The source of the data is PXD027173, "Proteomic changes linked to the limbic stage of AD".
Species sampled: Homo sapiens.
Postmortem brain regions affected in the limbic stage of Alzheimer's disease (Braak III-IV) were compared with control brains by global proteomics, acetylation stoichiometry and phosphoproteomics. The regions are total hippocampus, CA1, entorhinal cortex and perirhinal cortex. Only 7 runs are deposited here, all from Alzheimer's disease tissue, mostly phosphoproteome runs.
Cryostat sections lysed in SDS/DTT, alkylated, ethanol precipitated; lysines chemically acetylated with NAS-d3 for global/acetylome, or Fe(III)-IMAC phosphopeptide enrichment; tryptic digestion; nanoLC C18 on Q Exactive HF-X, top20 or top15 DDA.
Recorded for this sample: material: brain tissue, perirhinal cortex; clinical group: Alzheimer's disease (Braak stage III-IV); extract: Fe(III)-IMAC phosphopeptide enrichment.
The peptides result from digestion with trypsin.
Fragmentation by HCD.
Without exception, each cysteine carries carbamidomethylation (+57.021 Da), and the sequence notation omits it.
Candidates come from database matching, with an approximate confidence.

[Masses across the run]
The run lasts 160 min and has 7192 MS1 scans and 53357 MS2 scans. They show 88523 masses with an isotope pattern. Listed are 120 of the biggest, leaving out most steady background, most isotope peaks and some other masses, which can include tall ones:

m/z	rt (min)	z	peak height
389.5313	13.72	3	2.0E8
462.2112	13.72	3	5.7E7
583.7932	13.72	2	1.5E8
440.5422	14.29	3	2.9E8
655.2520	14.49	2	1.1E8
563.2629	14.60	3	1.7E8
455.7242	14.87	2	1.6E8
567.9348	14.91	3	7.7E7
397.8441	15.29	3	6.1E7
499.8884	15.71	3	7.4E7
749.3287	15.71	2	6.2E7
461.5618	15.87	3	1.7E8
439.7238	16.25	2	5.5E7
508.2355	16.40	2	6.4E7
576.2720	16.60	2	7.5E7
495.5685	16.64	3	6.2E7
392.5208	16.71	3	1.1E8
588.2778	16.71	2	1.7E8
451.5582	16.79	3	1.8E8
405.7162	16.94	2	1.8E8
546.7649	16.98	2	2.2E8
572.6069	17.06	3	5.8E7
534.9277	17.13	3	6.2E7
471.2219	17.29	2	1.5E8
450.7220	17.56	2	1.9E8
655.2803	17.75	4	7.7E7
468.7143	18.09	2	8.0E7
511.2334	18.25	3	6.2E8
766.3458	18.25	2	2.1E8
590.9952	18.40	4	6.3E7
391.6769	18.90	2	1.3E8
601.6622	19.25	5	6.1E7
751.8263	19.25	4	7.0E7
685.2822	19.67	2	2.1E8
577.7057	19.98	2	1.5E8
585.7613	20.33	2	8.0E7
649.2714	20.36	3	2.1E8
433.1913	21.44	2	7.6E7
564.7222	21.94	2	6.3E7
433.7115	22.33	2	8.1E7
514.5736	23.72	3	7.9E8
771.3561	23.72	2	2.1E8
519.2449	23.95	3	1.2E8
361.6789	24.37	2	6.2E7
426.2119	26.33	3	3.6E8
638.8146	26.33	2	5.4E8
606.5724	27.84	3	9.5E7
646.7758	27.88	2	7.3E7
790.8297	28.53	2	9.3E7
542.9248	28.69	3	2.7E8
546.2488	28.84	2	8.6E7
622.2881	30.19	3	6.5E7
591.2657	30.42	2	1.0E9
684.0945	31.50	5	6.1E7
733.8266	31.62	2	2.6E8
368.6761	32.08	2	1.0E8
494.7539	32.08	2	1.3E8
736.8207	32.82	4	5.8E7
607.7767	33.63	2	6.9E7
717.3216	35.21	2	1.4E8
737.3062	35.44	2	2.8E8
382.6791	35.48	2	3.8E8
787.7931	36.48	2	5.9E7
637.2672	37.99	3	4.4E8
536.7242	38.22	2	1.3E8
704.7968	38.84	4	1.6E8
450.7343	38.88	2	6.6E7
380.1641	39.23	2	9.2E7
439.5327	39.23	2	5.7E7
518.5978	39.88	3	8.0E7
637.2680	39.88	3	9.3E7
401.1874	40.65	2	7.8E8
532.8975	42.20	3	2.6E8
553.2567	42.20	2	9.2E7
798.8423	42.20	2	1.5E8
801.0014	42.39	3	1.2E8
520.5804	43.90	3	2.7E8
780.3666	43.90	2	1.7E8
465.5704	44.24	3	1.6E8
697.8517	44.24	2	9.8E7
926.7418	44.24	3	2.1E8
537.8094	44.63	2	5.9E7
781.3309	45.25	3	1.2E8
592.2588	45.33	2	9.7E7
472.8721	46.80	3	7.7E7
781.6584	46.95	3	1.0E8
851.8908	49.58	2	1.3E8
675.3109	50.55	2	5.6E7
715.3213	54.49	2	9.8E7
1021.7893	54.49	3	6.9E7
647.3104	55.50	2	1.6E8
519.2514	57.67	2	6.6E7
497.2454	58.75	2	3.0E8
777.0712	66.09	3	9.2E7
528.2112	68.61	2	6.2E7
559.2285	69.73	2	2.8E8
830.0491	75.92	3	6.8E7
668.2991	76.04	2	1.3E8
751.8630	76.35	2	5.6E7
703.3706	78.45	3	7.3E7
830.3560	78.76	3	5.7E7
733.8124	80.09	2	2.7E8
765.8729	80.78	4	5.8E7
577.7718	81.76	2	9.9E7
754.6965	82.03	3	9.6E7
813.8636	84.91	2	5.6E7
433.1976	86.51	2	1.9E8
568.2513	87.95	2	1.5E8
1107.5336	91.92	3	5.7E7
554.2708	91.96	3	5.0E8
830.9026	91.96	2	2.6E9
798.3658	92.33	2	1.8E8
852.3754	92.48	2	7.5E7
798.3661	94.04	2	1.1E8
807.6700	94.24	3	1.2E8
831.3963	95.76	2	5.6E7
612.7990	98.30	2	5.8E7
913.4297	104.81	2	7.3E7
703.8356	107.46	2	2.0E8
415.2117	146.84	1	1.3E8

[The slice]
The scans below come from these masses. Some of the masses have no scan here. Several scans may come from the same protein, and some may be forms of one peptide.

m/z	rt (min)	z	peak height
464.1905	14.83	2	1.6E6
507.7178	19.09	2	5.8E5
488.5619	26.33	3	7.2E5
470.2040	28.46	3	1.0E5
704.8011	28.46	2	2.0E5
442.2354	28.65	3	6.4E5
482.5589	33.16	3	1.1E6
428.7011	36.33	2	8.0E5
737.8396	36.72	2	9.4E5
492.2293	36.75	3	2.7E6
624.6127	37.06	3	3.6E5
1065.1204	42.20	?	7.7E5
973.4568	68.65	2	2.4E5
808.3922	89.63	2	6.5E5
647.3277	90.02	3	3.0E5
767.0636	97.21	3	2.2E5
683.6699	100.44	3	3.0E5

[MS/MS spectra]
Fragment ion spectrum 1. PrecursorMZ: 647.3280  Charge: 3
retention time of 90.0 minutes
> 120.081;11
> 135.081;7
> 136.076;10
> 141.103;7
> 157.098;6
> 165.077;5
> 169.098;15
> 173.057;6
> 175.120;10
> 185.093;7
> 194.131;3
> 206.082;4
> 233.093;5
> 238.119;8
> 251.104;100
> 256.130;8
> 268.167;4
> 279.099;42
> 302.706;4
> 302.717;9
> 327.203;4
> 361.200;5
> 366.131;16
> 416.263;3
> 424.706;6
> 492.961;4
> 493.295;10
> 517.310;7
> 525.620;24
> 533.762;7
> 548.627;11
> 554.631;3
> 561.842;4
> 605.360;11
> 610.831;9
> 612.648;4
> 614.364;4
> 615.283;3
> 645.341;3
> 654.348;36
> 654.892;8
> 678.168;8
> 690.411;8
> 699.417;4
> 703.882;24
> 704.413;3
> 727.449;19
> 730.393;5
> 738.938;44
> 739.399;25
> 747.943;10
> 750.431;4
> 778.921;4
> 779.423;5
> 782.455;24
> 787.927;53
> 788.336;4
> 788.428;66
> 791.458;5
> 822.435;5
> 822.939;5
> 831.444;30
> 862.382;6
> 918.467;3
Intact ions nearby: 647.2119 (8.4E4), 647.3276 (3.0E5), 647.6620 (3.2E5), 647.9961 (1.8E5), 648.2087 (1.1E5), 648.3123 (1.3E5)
Sequence: DYSPAVSGLRS(+79.97)PITIQR - 99%
Ions assigned: 136.076 imm. Y | 141.103 internal PA-CO | 157.098 internal SP-CO | 169.098 internal PA | 175.120 y1 | 185.093 internal SP | 238.119 internal SPA-H2O | 251.104 a2 | 256.130 internal SPA | 268.167 internal PAV | 279.099 b2 | 366.131 b3 | 416.263 y3 | 517.310 y4 | 525.620 y14(3+) | 554.631 y15(3+) | 561.842 y10-H3PO4(2+) | 605.360 y11-H3PO4(2+) | 610.831 y10(2+) | 615.283 b6-H2O | 645.341 y11-H2O(2+) | 654.348 y11(2+) | 654.892 y12-H3PO4(2+) | 690.411 y13-H3PO4(2+) | 703.882 y12(2+) | 727.449 y6 | 730.393 y13-H2O(2+) | 738.938 y14-H3PO4(2+) | 739.399 y13(2+) | 778.921 y14-H2O(2+) | 779.423 y14-H2O(2+)+i | 782.455 y15-H3PO4(2+) | 787.927 y14(2+) | 788.428 y14(2+)+i | 822.435 y15-H2O(2+) | 822.939 y15-H2O(2+)+i | 831.444 y15(2+)

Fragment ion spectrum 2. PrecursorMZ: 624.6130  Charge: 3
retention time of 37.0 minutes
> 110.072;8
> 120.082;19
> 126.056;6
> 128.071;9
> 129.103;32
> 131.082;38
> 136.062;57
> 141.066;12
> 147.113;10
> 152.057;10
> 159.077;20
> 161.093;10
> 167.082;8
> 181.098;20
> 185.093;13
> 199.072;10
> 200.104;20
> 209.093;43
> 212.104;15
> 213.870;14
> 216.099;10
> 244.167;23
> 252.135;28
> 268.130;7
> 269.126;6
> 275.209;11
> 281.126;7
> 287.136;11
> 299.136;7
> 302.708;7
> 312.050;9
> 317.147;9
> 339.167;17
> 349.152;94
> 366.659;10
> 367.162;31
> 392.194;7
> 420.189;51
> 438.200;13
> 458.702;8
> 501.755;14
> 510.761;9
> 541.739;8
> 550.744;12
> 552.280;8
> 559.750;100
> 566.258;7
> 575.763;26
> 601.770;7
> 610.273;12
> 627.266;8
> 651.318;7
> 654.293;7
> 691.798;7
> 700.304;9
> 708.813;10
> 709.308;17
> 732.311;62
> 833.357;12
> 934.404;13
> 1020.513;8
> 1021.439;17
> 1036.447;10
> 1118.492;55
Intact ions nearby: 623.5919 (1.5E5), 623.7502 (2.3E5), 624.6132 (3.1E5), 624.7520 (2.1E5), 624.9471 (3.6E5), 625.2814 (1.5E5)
Sequence: (-17.03)-QPASAQSTPSTTPHSS(+79.97)PK - 75%; (-17.03)-QPASAQSTPSTTPHS(+79.97)SPK - 20%
The fragments leave the site open.
Ions assigned under the best match: 110.072 imm. H | 129.103 y1-H2O | 131.082 internal AS-CO | 141.066 internal AS-H2O | 147.113 y1 | 159.077 internal AS | 167.082 internal PS-H2O | 181.098 a2 | 185.093 internal PS | 200.104 internal AQ | 209.093 b2 | 216.099 internal QS | 244.167 y2 | 252.135 a3 | 269.126 internal SAQ-H2O | 287.136 internal SAQ | 299.136 internal QST-H2O | 317.147 internal QST | 339.167 a4 | 349.152 b4-H2O | 366.659 y6(2+) | 367.162 b4 | 420.189 b5-H2O | 438.200 b5 | 458.702 y8-H2O(2+) | 510.761 y10-H3PO4(2+) | 550.744 y10-H2O(2+) | 559.750 y10(2+) | 566.258 b6 | 610.273 y11(2+) | 708.813 y13-H2O(2+) | 709.308 y13-NH3(2+) | 732.311 y6 | 833.357 y7 | 934.404 y8 | 1020.513 y10-H3PO4 | 1021.439 y9 | 1118.492 y10

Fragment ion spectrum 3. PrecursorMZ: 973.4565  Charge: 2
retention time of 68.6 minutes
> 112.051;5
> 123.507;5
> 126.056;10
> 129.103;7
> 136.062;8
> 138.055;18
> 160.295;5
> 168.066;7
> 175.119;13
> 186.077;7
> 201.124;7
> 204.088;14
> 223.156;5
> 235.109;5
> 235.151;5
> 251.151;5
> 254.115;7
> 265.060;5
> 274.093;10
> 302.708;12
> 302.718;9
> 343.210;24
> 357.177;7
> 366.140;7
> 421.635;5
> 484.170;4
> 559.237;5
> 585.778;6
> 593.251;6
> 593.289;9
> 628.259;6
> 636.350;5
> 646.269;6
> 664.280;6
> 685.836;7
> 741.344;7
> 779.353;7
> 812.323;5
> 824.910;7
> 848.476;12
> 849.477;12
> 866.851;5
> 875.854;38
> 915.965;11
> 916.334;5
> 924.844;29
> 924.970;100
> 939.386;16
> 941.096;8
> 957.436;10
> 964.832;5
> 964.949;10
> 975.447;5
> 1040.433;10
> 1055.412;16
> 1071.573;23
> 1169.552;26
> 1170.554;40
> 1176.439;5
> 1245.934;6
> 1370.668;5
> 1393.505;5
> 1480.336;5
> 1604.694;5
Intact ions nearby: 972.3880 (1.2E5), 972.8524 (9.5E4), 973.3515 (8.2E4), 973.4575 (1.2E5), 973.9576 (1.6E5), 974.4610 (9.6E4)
Sequence: SLSSSDSLPGS(+79.97)PTHGLPAR - 85%; anything else - 15%
Ions assigned: 175.119 y1 | 201.124 b2 | 343.210 y3 | 357.177 b4-H2O | 559.237 b6-H2O | 636.350 y13-H3PO4(2+) | 646.269 b7-H2O | 664.280 b7 | 848.476 y8 | 849.477 y8+i | 964.949 parent-NH3(2+) | 1071.573 y11-H3PO4 | 1169.552 y11

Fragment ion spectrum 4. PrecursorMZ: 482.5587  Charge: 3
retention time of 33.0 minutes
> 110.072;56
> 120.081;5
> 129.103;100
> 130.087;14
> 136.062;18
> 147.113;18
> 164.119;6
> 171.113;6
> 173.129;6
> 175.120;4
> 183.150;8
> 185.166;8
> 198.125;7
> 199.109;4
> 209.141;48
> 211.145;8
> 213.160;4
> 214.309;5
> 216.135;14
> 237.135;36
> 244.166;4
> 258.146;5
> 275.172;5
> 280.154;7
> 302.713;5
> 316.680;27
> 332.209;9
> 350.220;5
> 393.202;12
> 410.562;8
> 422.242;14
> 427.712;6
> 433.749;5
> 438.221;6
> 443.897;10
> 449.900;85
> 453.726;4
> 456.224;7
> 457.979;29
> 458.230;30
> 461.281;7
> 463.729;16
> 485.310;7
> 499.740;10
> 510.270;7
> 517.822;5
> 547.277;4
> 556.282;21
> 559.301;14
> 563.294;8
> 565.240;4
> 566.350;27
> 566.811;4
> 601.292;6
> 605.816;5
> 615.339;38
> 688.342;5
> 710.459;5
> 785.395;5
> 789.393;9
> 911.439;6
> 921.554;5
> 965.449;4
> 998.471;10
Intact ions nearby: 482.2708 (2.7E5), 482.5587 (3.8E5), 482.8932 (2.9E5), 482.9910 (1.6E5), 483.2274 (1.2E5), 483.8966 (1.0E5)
Sequence: HVLSGS(+79.97)PEHFQK - 98%
Ions assigned: 110.072 imm. H | 120.081 imm. F | 129.103 y1-H2O | 130.087 y1-NH3 | 147.113 y1 | 185.166 internal VL-CO | 209.141 a2 | 213.160 internal VL | 237.135 b2 | 258.146 y2-NH3 | 275.172 y2 | 280.154 y4(2+) | 332.209 b3-H2O | 350.220 b3 | 393.202 y6(2+) | 422.242 y3 | 427.712 y7-H3PO4(2+) | 449.900 parent-H3PO4(3+) | 456.224 y8-H3PO4(2+) | 463.729 b9-H3PO4(2+) | 499.740 y9-H3PO4(2+) | 556.282 y10-H3PO4(2+) | 559.301 y4 | 563.294 b6-H3PO4 | 601.292 b11-H3PO4(2+) | 605.816 y11-H3PO4(2+) | 688.342 y5 | 785.395 y6 | 789.393 b8-H3PO4 | 911.439 y8-H3PO4 | 998.471 y9-H3PO4

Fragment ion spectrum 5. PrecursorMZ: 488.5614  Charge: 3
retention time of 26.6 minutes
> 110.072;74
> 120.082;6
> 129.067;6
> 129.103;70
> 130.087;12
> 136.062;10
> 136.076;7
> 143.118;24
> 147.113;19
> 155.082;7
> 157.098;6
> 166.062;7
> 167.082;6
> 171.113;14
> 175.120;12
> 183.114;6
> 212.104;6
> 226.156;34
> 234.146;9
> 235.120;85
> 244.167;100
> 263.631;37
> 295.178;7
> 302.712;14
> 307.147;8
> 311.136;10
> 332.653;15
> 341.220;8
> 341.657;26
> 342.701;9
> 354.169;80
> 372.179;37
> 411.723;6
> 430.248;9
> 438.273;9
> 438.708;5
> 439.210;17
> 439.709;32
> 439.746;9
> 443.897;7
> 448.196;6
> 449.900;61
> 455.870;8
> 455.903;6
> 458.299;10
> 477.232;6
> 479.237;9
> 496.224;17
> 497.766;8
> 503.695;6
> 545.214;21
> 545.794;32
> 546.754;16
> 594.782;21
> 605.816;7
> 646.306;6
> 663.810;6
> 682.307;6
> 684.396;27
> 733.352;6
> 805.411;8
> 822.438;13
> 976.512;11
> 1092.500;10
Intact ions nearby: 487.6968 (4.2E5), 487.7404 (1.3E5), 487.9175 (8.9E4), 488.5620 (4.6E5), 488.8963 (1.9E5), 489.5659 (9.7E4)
Sequence: HPHPGSS(+79.97)PETLPK - 85%; HPHPGS(+79.97)SPETLPK - 10%
The fragments leave the site open.
Ions assigned under the best match: 110.072 imm. H | 129.103 y1-H2O | 130.087 y1-NH3 | 147.113 y1 | 155.082 internal PG | 226.156 y2-H2O | 235.120 b2 | 244.167 y2 | 263.631 b5(2+) | 307.147 b6(2+) | 341.657 b7-H3PO4(2+) | 342.701 y6(2+) | 354.169 b3-H2O | 372.179 b3 | 455.903 parent-H3PO4(3+) | 458.299 y4 | 497.766 y10-H3PO4(2+) | 503.695 b9(2+) | 545.214 b10-H2O(2+) | 546.754 y10(2+) | 663.810 y12(2+) | 682.307 b7-H3PO4 | 684.396 y6 | 1092.500 y10

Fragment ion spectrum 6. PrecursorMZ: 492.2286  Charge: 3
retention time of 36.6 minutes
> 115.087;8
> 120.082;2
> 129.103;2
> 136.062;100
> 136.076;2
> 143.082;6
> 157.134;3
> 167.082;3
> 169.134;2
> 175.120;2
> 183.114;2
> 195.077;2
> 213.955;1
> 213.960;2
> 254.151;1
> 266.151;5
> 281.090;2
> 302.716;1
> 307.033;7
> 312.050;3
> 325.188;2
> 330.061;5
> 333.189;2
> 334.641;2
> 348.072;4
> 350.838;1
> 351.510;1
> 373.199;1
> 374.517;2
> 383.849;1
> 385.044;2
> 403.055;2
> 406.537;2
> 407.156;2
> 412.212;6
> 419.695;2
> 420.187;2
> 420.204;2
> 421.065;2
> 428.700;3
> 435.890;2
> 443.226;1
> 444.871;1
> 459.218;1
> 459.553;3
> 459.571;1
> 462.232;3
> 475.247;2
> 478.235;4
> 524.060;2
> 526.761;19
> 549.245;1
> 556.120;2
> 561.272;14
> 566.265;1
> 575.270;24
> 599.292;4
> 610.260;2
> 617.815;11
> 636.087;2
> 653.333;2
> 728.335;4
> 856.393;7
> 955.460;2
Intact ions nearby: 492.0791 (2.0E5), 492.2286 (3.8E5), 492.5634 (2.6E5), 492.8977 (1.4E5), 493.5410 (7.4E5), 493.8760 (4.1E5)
Sequence: AALS(+79.97)PVQEHETGR - 99%
Ions assigned: 115.087 a2 | 143.082 b2 | 175.120 y1 | 325.188 b4-H3PO4 | 333.189 y3 | 419.695 y7-H2O(2+) | 420.187 y7-NH3(2+) | 428.700 y7(2+) | 444.871 y11(3+) | 459.571 parent-H3PO4(3+) | 462.232 y4 | 478.235 y8(2+) | 526.761 y9(2+) | 561.272 y10-H3PO4(2+) | 599.292 y5 | 610.260 y10(2+) | 617.815 y11-H3PO4(2+) | 653.333 y12-H3PO4(2+) | 728.335 y6 | 856.393 y7 | 955.460 y8

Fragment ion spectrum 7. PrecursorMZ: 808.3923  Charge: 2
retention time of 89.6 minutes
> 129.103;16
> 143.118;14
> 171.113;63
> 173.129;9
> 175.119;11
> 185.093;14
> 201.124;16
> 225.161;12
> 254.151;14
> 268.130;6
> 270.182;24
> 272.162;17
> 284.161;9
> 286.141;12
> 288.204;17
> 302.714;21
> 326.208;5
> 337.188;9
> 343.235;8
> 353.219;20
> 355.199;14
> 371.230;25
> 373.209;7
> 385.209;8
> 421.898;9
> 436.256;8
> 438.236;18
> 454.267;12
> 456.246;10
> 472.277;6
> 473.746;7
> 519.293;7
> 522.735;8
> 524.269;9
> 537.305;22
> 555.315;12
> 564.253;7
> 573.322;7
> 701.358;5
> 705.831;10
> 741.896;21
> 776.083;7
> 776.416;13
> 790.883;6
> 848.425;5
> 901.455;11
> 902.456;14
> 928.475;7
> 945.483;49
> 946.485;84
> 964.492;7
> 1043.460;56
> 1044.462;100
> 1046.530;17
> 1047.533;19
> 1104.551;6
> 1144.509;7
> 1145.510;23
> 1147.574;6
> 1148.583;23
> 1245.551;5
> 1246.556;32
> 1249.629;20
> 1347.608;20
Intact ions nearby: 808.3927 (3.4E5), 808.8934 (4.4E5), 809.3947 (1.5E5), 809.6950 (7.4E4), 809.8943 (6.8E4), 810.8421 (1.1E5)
Sequence: VAVTTTPFENTS(+79.97)IR - 80%; VAVTTTPFENT(+79.97)SIR - 20%
The fragments leave the site open.
Ions assigned under the best match: 143.118 a2 | 171.113 b2 | 173.129 internal VT-CO | 175.119 y1 | 201.124 internal VT | 254.151 internal AVT-H2O | 270.182 b3 | 272.162 internal AVT | 288.204 y2 | 343.235 a4 | 353.219 b4-H2O | 371.230 b4 | 373.209 internal AVTT | 454.267 b5-H2O | 472.277 b5 | 555.315 b6-H2O | 573.322 b6 | 701.358 y6-H3PO4 | 848.425 y7-H3PO4 | 928.475 b9-H2O | 945.483 y8-H3PO4 | 946.485 b9 | 1043.460 y8 | 1046.530 y9-H3PO4 | 1047.533 y9-H3PO4+i | 1144.509 y9 | 1147.574 y10-H3PO4 | 1245.551 y10

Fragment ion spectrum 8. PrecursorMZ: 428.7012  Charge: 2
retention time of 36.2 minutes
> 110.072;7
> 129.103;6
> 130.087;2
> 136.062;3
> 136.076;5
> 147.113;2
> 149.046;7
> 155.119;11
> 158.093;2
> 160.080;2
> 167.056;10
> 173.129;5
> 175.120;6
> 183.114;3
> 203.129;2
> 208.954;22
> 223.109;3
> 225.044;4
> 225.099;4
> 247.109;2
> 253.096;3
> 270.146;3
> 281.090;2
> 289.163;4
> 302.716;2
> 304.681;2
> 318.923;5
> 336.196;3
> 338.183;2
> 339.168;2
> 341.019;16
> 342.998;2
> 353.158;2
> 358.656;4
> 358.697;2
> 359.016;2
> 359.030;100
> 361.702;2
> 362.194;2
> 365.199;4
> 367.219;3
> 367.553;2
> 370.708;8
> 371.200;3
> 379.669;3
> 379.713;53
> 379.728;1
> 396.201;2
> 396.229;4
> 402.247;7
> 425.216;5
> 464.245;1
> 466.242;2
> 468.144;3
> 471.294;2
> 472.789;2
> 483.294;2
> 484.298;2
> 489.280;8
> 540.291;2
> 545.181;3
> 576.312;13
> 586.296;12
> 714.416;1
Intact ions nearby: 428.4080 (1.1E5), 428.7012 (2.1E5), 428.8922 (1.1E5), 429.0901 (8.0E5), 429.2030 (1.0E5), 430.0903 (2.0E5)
Sequence: S(+79.97)LSSLNR - 99%
Ions assigned: 158.093 y1-NH3 | 175.120 y1 | 183.114 b2-H3PO4 | 253.096 a2 | 270.146 b3-H3PO4 | 281.090 b2 | 289.163 y2 | 336.196 y6-H2O(2+) | 379.713 parent-H3PO4(2+) | 402.247 y3 | 489.280 y4 | 576.312 y5

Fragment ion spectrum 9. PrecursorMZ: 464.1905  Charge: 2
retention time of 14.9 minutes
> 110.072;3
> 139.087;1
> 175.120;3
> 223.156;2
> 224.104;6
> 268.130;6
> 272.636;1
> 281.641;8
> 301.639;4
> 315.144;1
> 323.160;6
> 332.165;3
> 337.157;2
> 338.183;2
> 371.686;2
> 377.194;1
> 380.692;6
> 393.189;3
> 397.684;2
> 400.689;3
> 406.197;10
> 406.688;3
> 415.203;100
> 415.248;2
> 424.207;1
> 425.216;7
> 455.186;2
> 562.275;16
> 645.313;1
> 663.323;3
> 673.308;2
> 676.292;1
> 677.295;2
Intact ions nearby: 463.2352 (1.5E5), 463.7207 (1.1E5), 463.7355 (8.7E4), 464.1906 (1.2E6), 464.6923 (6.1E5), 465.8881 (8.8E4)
Sequence: S(+79.97)PTHSYR - 98%
Ions assigned: 110.072 imm. H | 175.120 y1 | 268.130 b3-H3PO4 | 272.636 y4-H2O(2+) | 281.641 y4(2+) | 323.160 y5-H2O(2+) | 332.165 y5(2+) | 338.183 y2 | 371.686 y6-H2O(2+) | 380.692 y6(2+) | 415.203 parent-H3PO4(2+) | 425.216 y3 | 455.186 parent-H2O(2+) | 562.275 y4 | 645.313 y5-H2O | 663.323 y5

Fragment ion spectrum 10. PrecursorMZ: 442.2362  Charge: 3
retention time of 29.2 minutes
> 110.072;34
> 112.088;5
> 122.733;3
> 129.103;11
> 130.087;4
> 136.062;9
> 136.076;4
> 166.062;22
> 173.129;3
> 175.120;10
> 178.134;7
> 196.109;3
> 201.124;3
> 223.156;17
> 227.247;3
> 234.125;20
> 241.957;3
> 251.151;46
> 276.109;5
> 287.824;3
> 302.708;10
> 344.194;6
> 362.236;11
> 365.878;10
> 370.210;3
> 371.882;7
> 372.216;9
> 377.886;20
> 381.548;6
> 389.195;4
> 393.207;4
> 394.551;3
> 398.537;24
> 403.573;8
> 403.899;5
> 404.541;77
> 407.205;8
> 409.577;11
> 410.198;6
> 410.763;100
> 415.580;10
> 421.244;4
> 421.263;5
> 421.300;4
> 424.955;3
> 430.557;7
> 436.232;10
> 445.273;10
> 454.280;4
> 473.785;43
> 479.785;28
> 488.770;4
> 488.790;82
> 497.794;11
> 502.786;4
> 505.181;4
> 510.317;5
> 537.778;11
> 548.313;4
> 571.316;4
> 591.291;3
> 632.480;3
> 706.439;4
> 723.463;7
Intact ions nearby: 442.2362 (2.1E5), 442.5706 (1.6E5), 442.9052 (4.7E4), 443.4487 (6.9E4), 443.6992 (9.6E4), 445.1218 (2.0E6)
Sequence: LHS(+79.97)SPPVVRPR - 55%; LHSS(+79.97)PPVVRPR - 45%
The fragments leave the site open.
Ions assigned under the best match: 110.072 imm. H | 112.088 imm. R-NH3 | 175.120 y1 | 223.156 a2 | 251.151 b2 | 362.236 y6(2+) | 404.541 y10(3+) | 407.205 b4-H3PO4 | 409.577 parent-H3PO4(3+) | 410.763 y7(2+) | 436.232 parent-H2O(3+) | 445.273 y8-H2O(2+) | 454.280 y8(2+) | 488.790 y9-H3PO4(2+) | 505.181 b4 | 510.317 y4-NH3 | 537.778 y9(2+) | 706.439 y6-NH3 | 723.463 y6

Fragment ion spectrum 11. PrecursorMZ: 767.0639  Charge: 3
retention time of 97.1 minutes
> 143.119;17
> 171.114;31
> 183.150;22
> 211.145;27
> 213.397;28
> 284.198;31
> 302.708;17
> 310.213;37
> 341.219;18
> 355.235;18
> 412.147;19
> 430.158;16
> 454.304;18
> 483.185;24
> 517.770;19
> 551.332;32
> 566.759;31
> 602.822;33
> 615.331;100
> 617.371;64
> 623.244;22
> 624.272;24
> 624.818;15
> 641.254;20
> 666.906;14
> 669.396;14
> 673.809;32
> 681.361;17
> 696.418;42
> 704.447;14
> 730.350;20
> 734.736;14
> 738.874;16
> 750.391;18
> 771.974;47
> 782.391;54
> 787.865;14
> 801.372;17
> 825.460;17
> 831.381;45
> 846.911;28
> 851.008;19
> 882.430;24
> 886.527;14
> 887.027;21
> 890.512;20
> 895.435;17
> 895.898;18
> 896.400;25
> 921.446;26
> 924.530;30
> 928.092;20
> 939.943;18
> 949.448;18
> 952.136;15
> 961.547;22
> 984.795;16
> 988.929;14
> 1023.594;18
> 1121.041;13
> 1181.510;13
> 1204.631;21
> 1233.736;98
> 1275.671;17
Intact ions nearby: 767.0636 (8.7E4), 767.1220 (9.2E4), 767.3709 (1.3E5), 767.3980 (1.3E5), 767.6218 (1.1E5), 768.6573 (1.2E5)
Sequence: S(+79.97)SSGEAGTPLVPIVVEPARPGAK - 50%; SS(+79.97)SGEAGTPLVPIVVEPARPGAK - 25%; SSS(+79.97)GEAGTPLVPIVVEPARPGAK - 15%
The fragments leave the site open.
Ions assigned under the best match: 310.213 internal PLV | 430.158 b5-H3PO4 | 617.371 y12(2+) | 666.906 y13(2+) | 696.418 y7 | 771.974 y15(2+) | 825.460 y8 | 851.008 y17(2+) | 886.527 y18(2+) | 887.027 y18(2+)+i | 924.530 y9 | 1023.594 y10 | 1233.736 y12

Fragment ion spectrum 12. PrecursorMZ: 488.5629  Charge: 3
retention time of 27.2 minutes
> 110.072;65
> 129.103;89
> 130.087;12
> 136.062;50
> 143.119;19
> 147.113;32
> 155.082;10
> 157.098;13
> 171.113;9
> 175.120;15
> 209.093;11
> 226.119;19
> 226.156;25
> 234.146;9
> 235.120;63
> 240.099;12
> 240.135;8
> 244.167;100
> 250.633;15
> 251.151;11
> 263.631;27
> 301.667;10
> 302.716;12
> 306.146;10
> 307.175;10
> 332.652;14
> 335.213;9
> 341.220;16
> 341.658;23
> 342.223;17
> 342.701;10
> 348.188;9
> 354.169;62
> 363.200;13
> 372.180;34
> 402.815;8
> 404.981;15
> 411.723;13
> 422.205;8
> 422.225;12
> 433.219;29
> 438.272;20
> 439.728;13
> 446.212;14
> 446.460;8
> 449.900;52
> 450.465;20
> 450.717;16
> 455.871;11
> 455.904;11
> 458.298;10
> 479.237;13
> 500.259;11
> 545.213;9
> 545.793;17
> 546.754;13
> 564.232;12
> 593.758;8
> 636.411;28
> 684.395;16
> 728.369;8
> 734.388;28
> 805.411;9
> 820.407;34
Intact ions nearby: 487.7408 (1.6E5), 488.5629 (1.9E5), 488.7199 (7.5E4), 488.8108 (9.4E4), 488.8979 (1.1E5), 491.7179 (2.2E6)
Same precursor as scan 5. The peaks in common include scan 5's b3, b5(2+), y1, y2, y4, y6, y6(2+) and y10(2+).
Sequence: HPHPGSS(+79.97)PETLPK - 65%; HPHPGS(+79.97)SPETLPK - 35%
The fragments leave the site open.
Ions assigned under the best match: 110.072 imm. H | 129.103 y1-H2O | 130.087 y1-NH3 | 147.113 y1 | 226.156 y2-H2O | 235.120 b2 | 244.167 y2 | 263.631 b5(2+) | 341.658 b7-H3PO4(2+) | 342.701 y6(2+) | 354.169 b3-H2O | 372.180 b3 | 455.904 parent-H3PO4(3+) | 458.298 y4 | 545.213 b10-H2O(2+) | 546.754 y10(2+) | 684.395 y6

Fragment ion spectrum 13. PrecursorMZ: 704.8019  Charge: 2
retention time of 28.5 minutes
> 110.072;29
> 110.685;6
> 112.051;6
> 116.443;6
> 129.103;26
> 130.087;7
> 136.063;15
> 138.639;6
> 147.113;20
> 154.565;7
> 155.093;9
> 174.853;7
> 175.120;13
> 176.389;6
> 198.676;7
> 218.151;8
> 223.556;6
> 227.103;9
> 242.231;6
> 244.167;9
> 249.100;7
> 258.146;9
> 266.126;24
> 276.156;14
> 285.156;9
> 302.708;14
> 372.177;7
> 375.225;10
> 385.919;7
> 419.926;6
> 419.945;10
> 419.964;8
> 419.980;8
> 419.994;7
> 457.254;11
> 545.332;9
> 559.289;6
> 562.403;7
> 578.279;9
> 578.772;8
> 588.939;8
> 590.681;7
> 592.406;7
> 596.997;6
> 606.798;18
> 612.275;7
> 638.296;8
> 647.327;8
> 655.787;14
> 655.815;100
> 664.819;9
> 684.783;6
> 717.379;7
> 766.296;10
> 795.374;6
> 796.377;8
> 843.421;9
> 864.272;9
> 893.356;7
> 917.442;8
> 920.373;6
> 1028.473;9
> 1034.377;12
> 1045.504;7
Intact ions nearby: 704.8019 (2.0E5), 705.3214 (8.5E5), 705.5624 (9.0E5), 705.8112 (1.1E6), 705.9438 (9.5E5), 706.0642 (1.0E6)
Sequence: HQQMS(+79.97)GDVAVEK - 99%
Ions assigned: 110.072 imm. H | 129.103 y1-H2O | 130.087 y1-NH3 | 147.113 y1 | 249.100 b2-NH3 | 258.146 y2-H2O | 266.126 b2 | 276.156 y2 | 375.225 y3 | 545.332 y5 | 655.815 parent-H3PO4(2+) | 717.379 y7 | 766.296 b7-H3PO4 | 864.272 b7 | 917.442 y9-H3PO4 | 1034.377 b9 | 1045.504 y10-H3PO4

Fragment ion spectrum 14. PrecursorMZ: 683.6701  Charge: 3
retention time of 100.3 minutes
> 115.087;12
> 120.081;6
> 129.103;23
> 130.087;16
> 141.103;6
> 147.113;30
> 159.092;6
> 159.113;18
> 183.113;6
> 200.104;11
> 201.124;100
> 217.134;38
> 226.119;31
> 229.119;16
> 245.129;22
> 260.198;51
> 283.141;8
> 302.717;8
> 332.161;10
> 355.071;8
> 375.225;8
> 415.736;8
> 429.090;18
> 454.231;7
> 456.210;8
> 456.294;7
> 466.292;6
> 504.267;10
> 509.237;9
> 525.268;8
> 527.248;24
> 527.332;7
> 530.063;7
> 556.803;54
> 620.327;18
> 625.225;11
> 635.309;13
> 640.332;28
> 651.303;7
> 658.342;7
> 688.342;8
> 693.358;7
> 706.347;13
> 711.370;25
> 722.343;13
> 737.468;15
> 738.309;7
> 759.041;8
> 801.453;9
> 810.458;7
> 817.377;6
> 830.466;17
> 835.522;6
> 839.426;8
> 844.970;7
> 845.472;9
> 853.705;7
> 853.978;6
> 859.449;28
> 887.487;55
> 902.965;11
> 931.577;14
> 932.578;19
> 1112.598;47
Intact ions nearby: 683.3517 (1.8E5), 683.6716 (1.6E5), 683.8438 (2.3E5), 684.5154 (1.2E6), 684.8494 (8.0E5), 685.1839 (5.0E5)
Sequence: S(+79.97)VSEAALAQPQGPLGTDSLK - 70%; SVS(+79.97)EAALAQPQGPLGTDSLK - 30%
The fragments leave the site open.
Ions assigned under the best match: 129.103 y1-H2O | 130.087 y1-NH3 | 147.113 y1 | 260.198 y2 | 283.141 internal PQG | 415.736 y8(2+) | 456.210 b5-H3PO4 | 527.248 b6-H3PO4 | 556.803 y11(2+) | 620.327 y6 | 625.225 b6 | 640.332 b7-H3PO4 | 711.370 b8-H3PO4 | 738.309 b7 | 830.466 y8 | 839.426 b9-H3PO4 | 887.487 y9 | 1112.598 y11

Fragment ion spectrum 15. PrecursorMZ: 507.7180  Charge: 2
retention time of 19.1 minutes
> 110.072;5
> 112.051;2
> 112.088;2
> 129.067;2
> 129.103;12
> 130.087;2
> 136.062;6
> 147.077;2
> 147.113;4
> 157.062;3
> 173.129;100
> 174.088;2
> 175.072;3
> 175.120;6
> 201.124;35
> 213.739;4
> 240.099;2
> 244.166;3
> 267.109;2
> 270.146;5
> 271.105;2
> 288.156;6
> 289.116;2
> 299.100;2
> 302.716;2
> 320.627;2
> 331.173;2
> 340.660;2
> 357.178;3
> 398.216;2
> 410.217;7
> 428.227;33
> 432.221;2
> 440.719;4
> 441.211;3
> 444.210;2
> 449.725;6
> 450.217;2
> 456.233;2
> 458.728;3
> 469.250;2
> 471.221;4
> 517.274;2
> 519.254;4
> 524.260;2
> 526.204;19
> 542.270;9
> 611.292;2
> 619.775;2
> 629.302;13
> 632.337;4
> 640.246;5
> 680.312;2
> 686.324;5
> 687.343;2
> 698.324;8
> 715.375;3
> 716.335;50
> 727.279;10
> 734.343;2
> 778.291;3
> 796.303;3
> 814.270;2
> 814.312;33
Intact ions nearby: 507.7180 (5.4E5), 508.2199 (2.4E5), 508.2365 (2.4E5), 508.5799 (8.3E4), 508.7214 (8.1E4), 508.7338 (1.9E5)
Sequence: SLSSNPSS(+79.97)R - 60%; SLSSNPS(+79.97)SR - 35%
The fragments leave the site open.
Ions assigned under the best match: 112.088 imm. R-NH3 | 147.077 internal SS-CO | 157.062 internal SS-H2O | 173.129 a2 | 175.072 internal SS | 175.120 y1 | 201.124 b2 | 270.146 b3-H2O | 271.105 internal SSN-H2O | 288.156 b3 | 289.116 internal SSN | 320.627 y5(2+) | 331.173 y3-H3PO4 | 357.178 b4-H2O | 428.227 y4-H3PO4 | 458.728 parent-H3PO4(2+) | 471.221 b5-H2O | 526.204 y4 | 542.270 y5-H3PO4 | 629.302 y6-H3PO4 | 640.246 y5 | 716.335 y7-H3PO4 | 727.279 y6 | 796.303 y7-H2O | 814.312 y7

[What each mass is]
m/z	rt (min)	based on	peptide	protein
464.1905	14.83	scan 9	S(+79.97)PTHSYR	MAST1
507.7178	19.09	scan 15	SLSSNPSS(+79.97)R (site uncertain)	MAST1 (or a close relative)
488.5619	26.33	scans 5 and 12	HPHPGSS(+79.97)PETLPK (site uncertain)	CCDC85A
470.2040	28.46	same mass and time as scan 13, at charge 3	HQQMS(+79.97)GDVAVEK	MAST1
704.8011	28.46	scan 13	HQQMS(+79.97)GDVAVEK	MAST1
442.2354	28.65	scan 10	LHS(+79.97)SPPVVRPR (site uncertain)	MAST1
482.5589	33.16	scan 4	HVLSGS(+79.97)PEHFQK	CCDC85A
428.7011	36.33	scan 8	S(+79.97)LSSLNR	MAST1 (or a close relative)
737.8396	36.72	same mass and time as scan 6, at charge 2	AALS(+79.97)PVQEHETGR	MAST1
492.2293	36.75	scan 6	AALS(+79.97)PVQEHETGR	MAST1
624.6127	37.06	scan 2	(-17.03)-QPASAQSTPSTTPHSS(+79.97)PK (site uncertain)	KIAA1191
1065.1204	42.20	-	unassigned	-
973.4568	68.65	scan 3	SLSSSDSLPGS(+79.97)PTHGLPAR	MAST1
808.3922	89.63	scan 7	VAVTTTPFENTS(+79.97)IR (site uncertain)	MAST1
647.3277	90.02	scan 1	DYSPAVSGLRS(+79.97)PITIQR	MAST1
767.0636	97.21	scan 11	S(+79.97)SSGEAGTPLVPIVVEPARPGAK (site uncertain)	MAST1
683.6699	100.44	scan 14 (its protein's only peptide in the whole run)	S(+79.97)VSEAALAQPQGPLGTDSLK (site uncertain)	LIPE (rests on one peptide)

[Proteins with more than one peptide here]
- Scans 1, 3, 6, 7, 8, 9, 10, 11, 13 and 15: 10 peptides of Microtubule-associated serine/threonine-protein kinase 1 (MAST1, Q9Y2H9). These scans cover residues 889-900, 941-949, 956-972, 1047-1060, 1110-1142, 1239-1249, 1410-1422 and 1424-1446 of its 1570 residues. 2 of the peptides could also come from a close relative.
- Scans 4, 5 and 12: 2 peptides of Coiled-coil domain-containing protein 85A (CCDC85A, Q96PX6). These scans cover residues 295-319 of its 553 residues.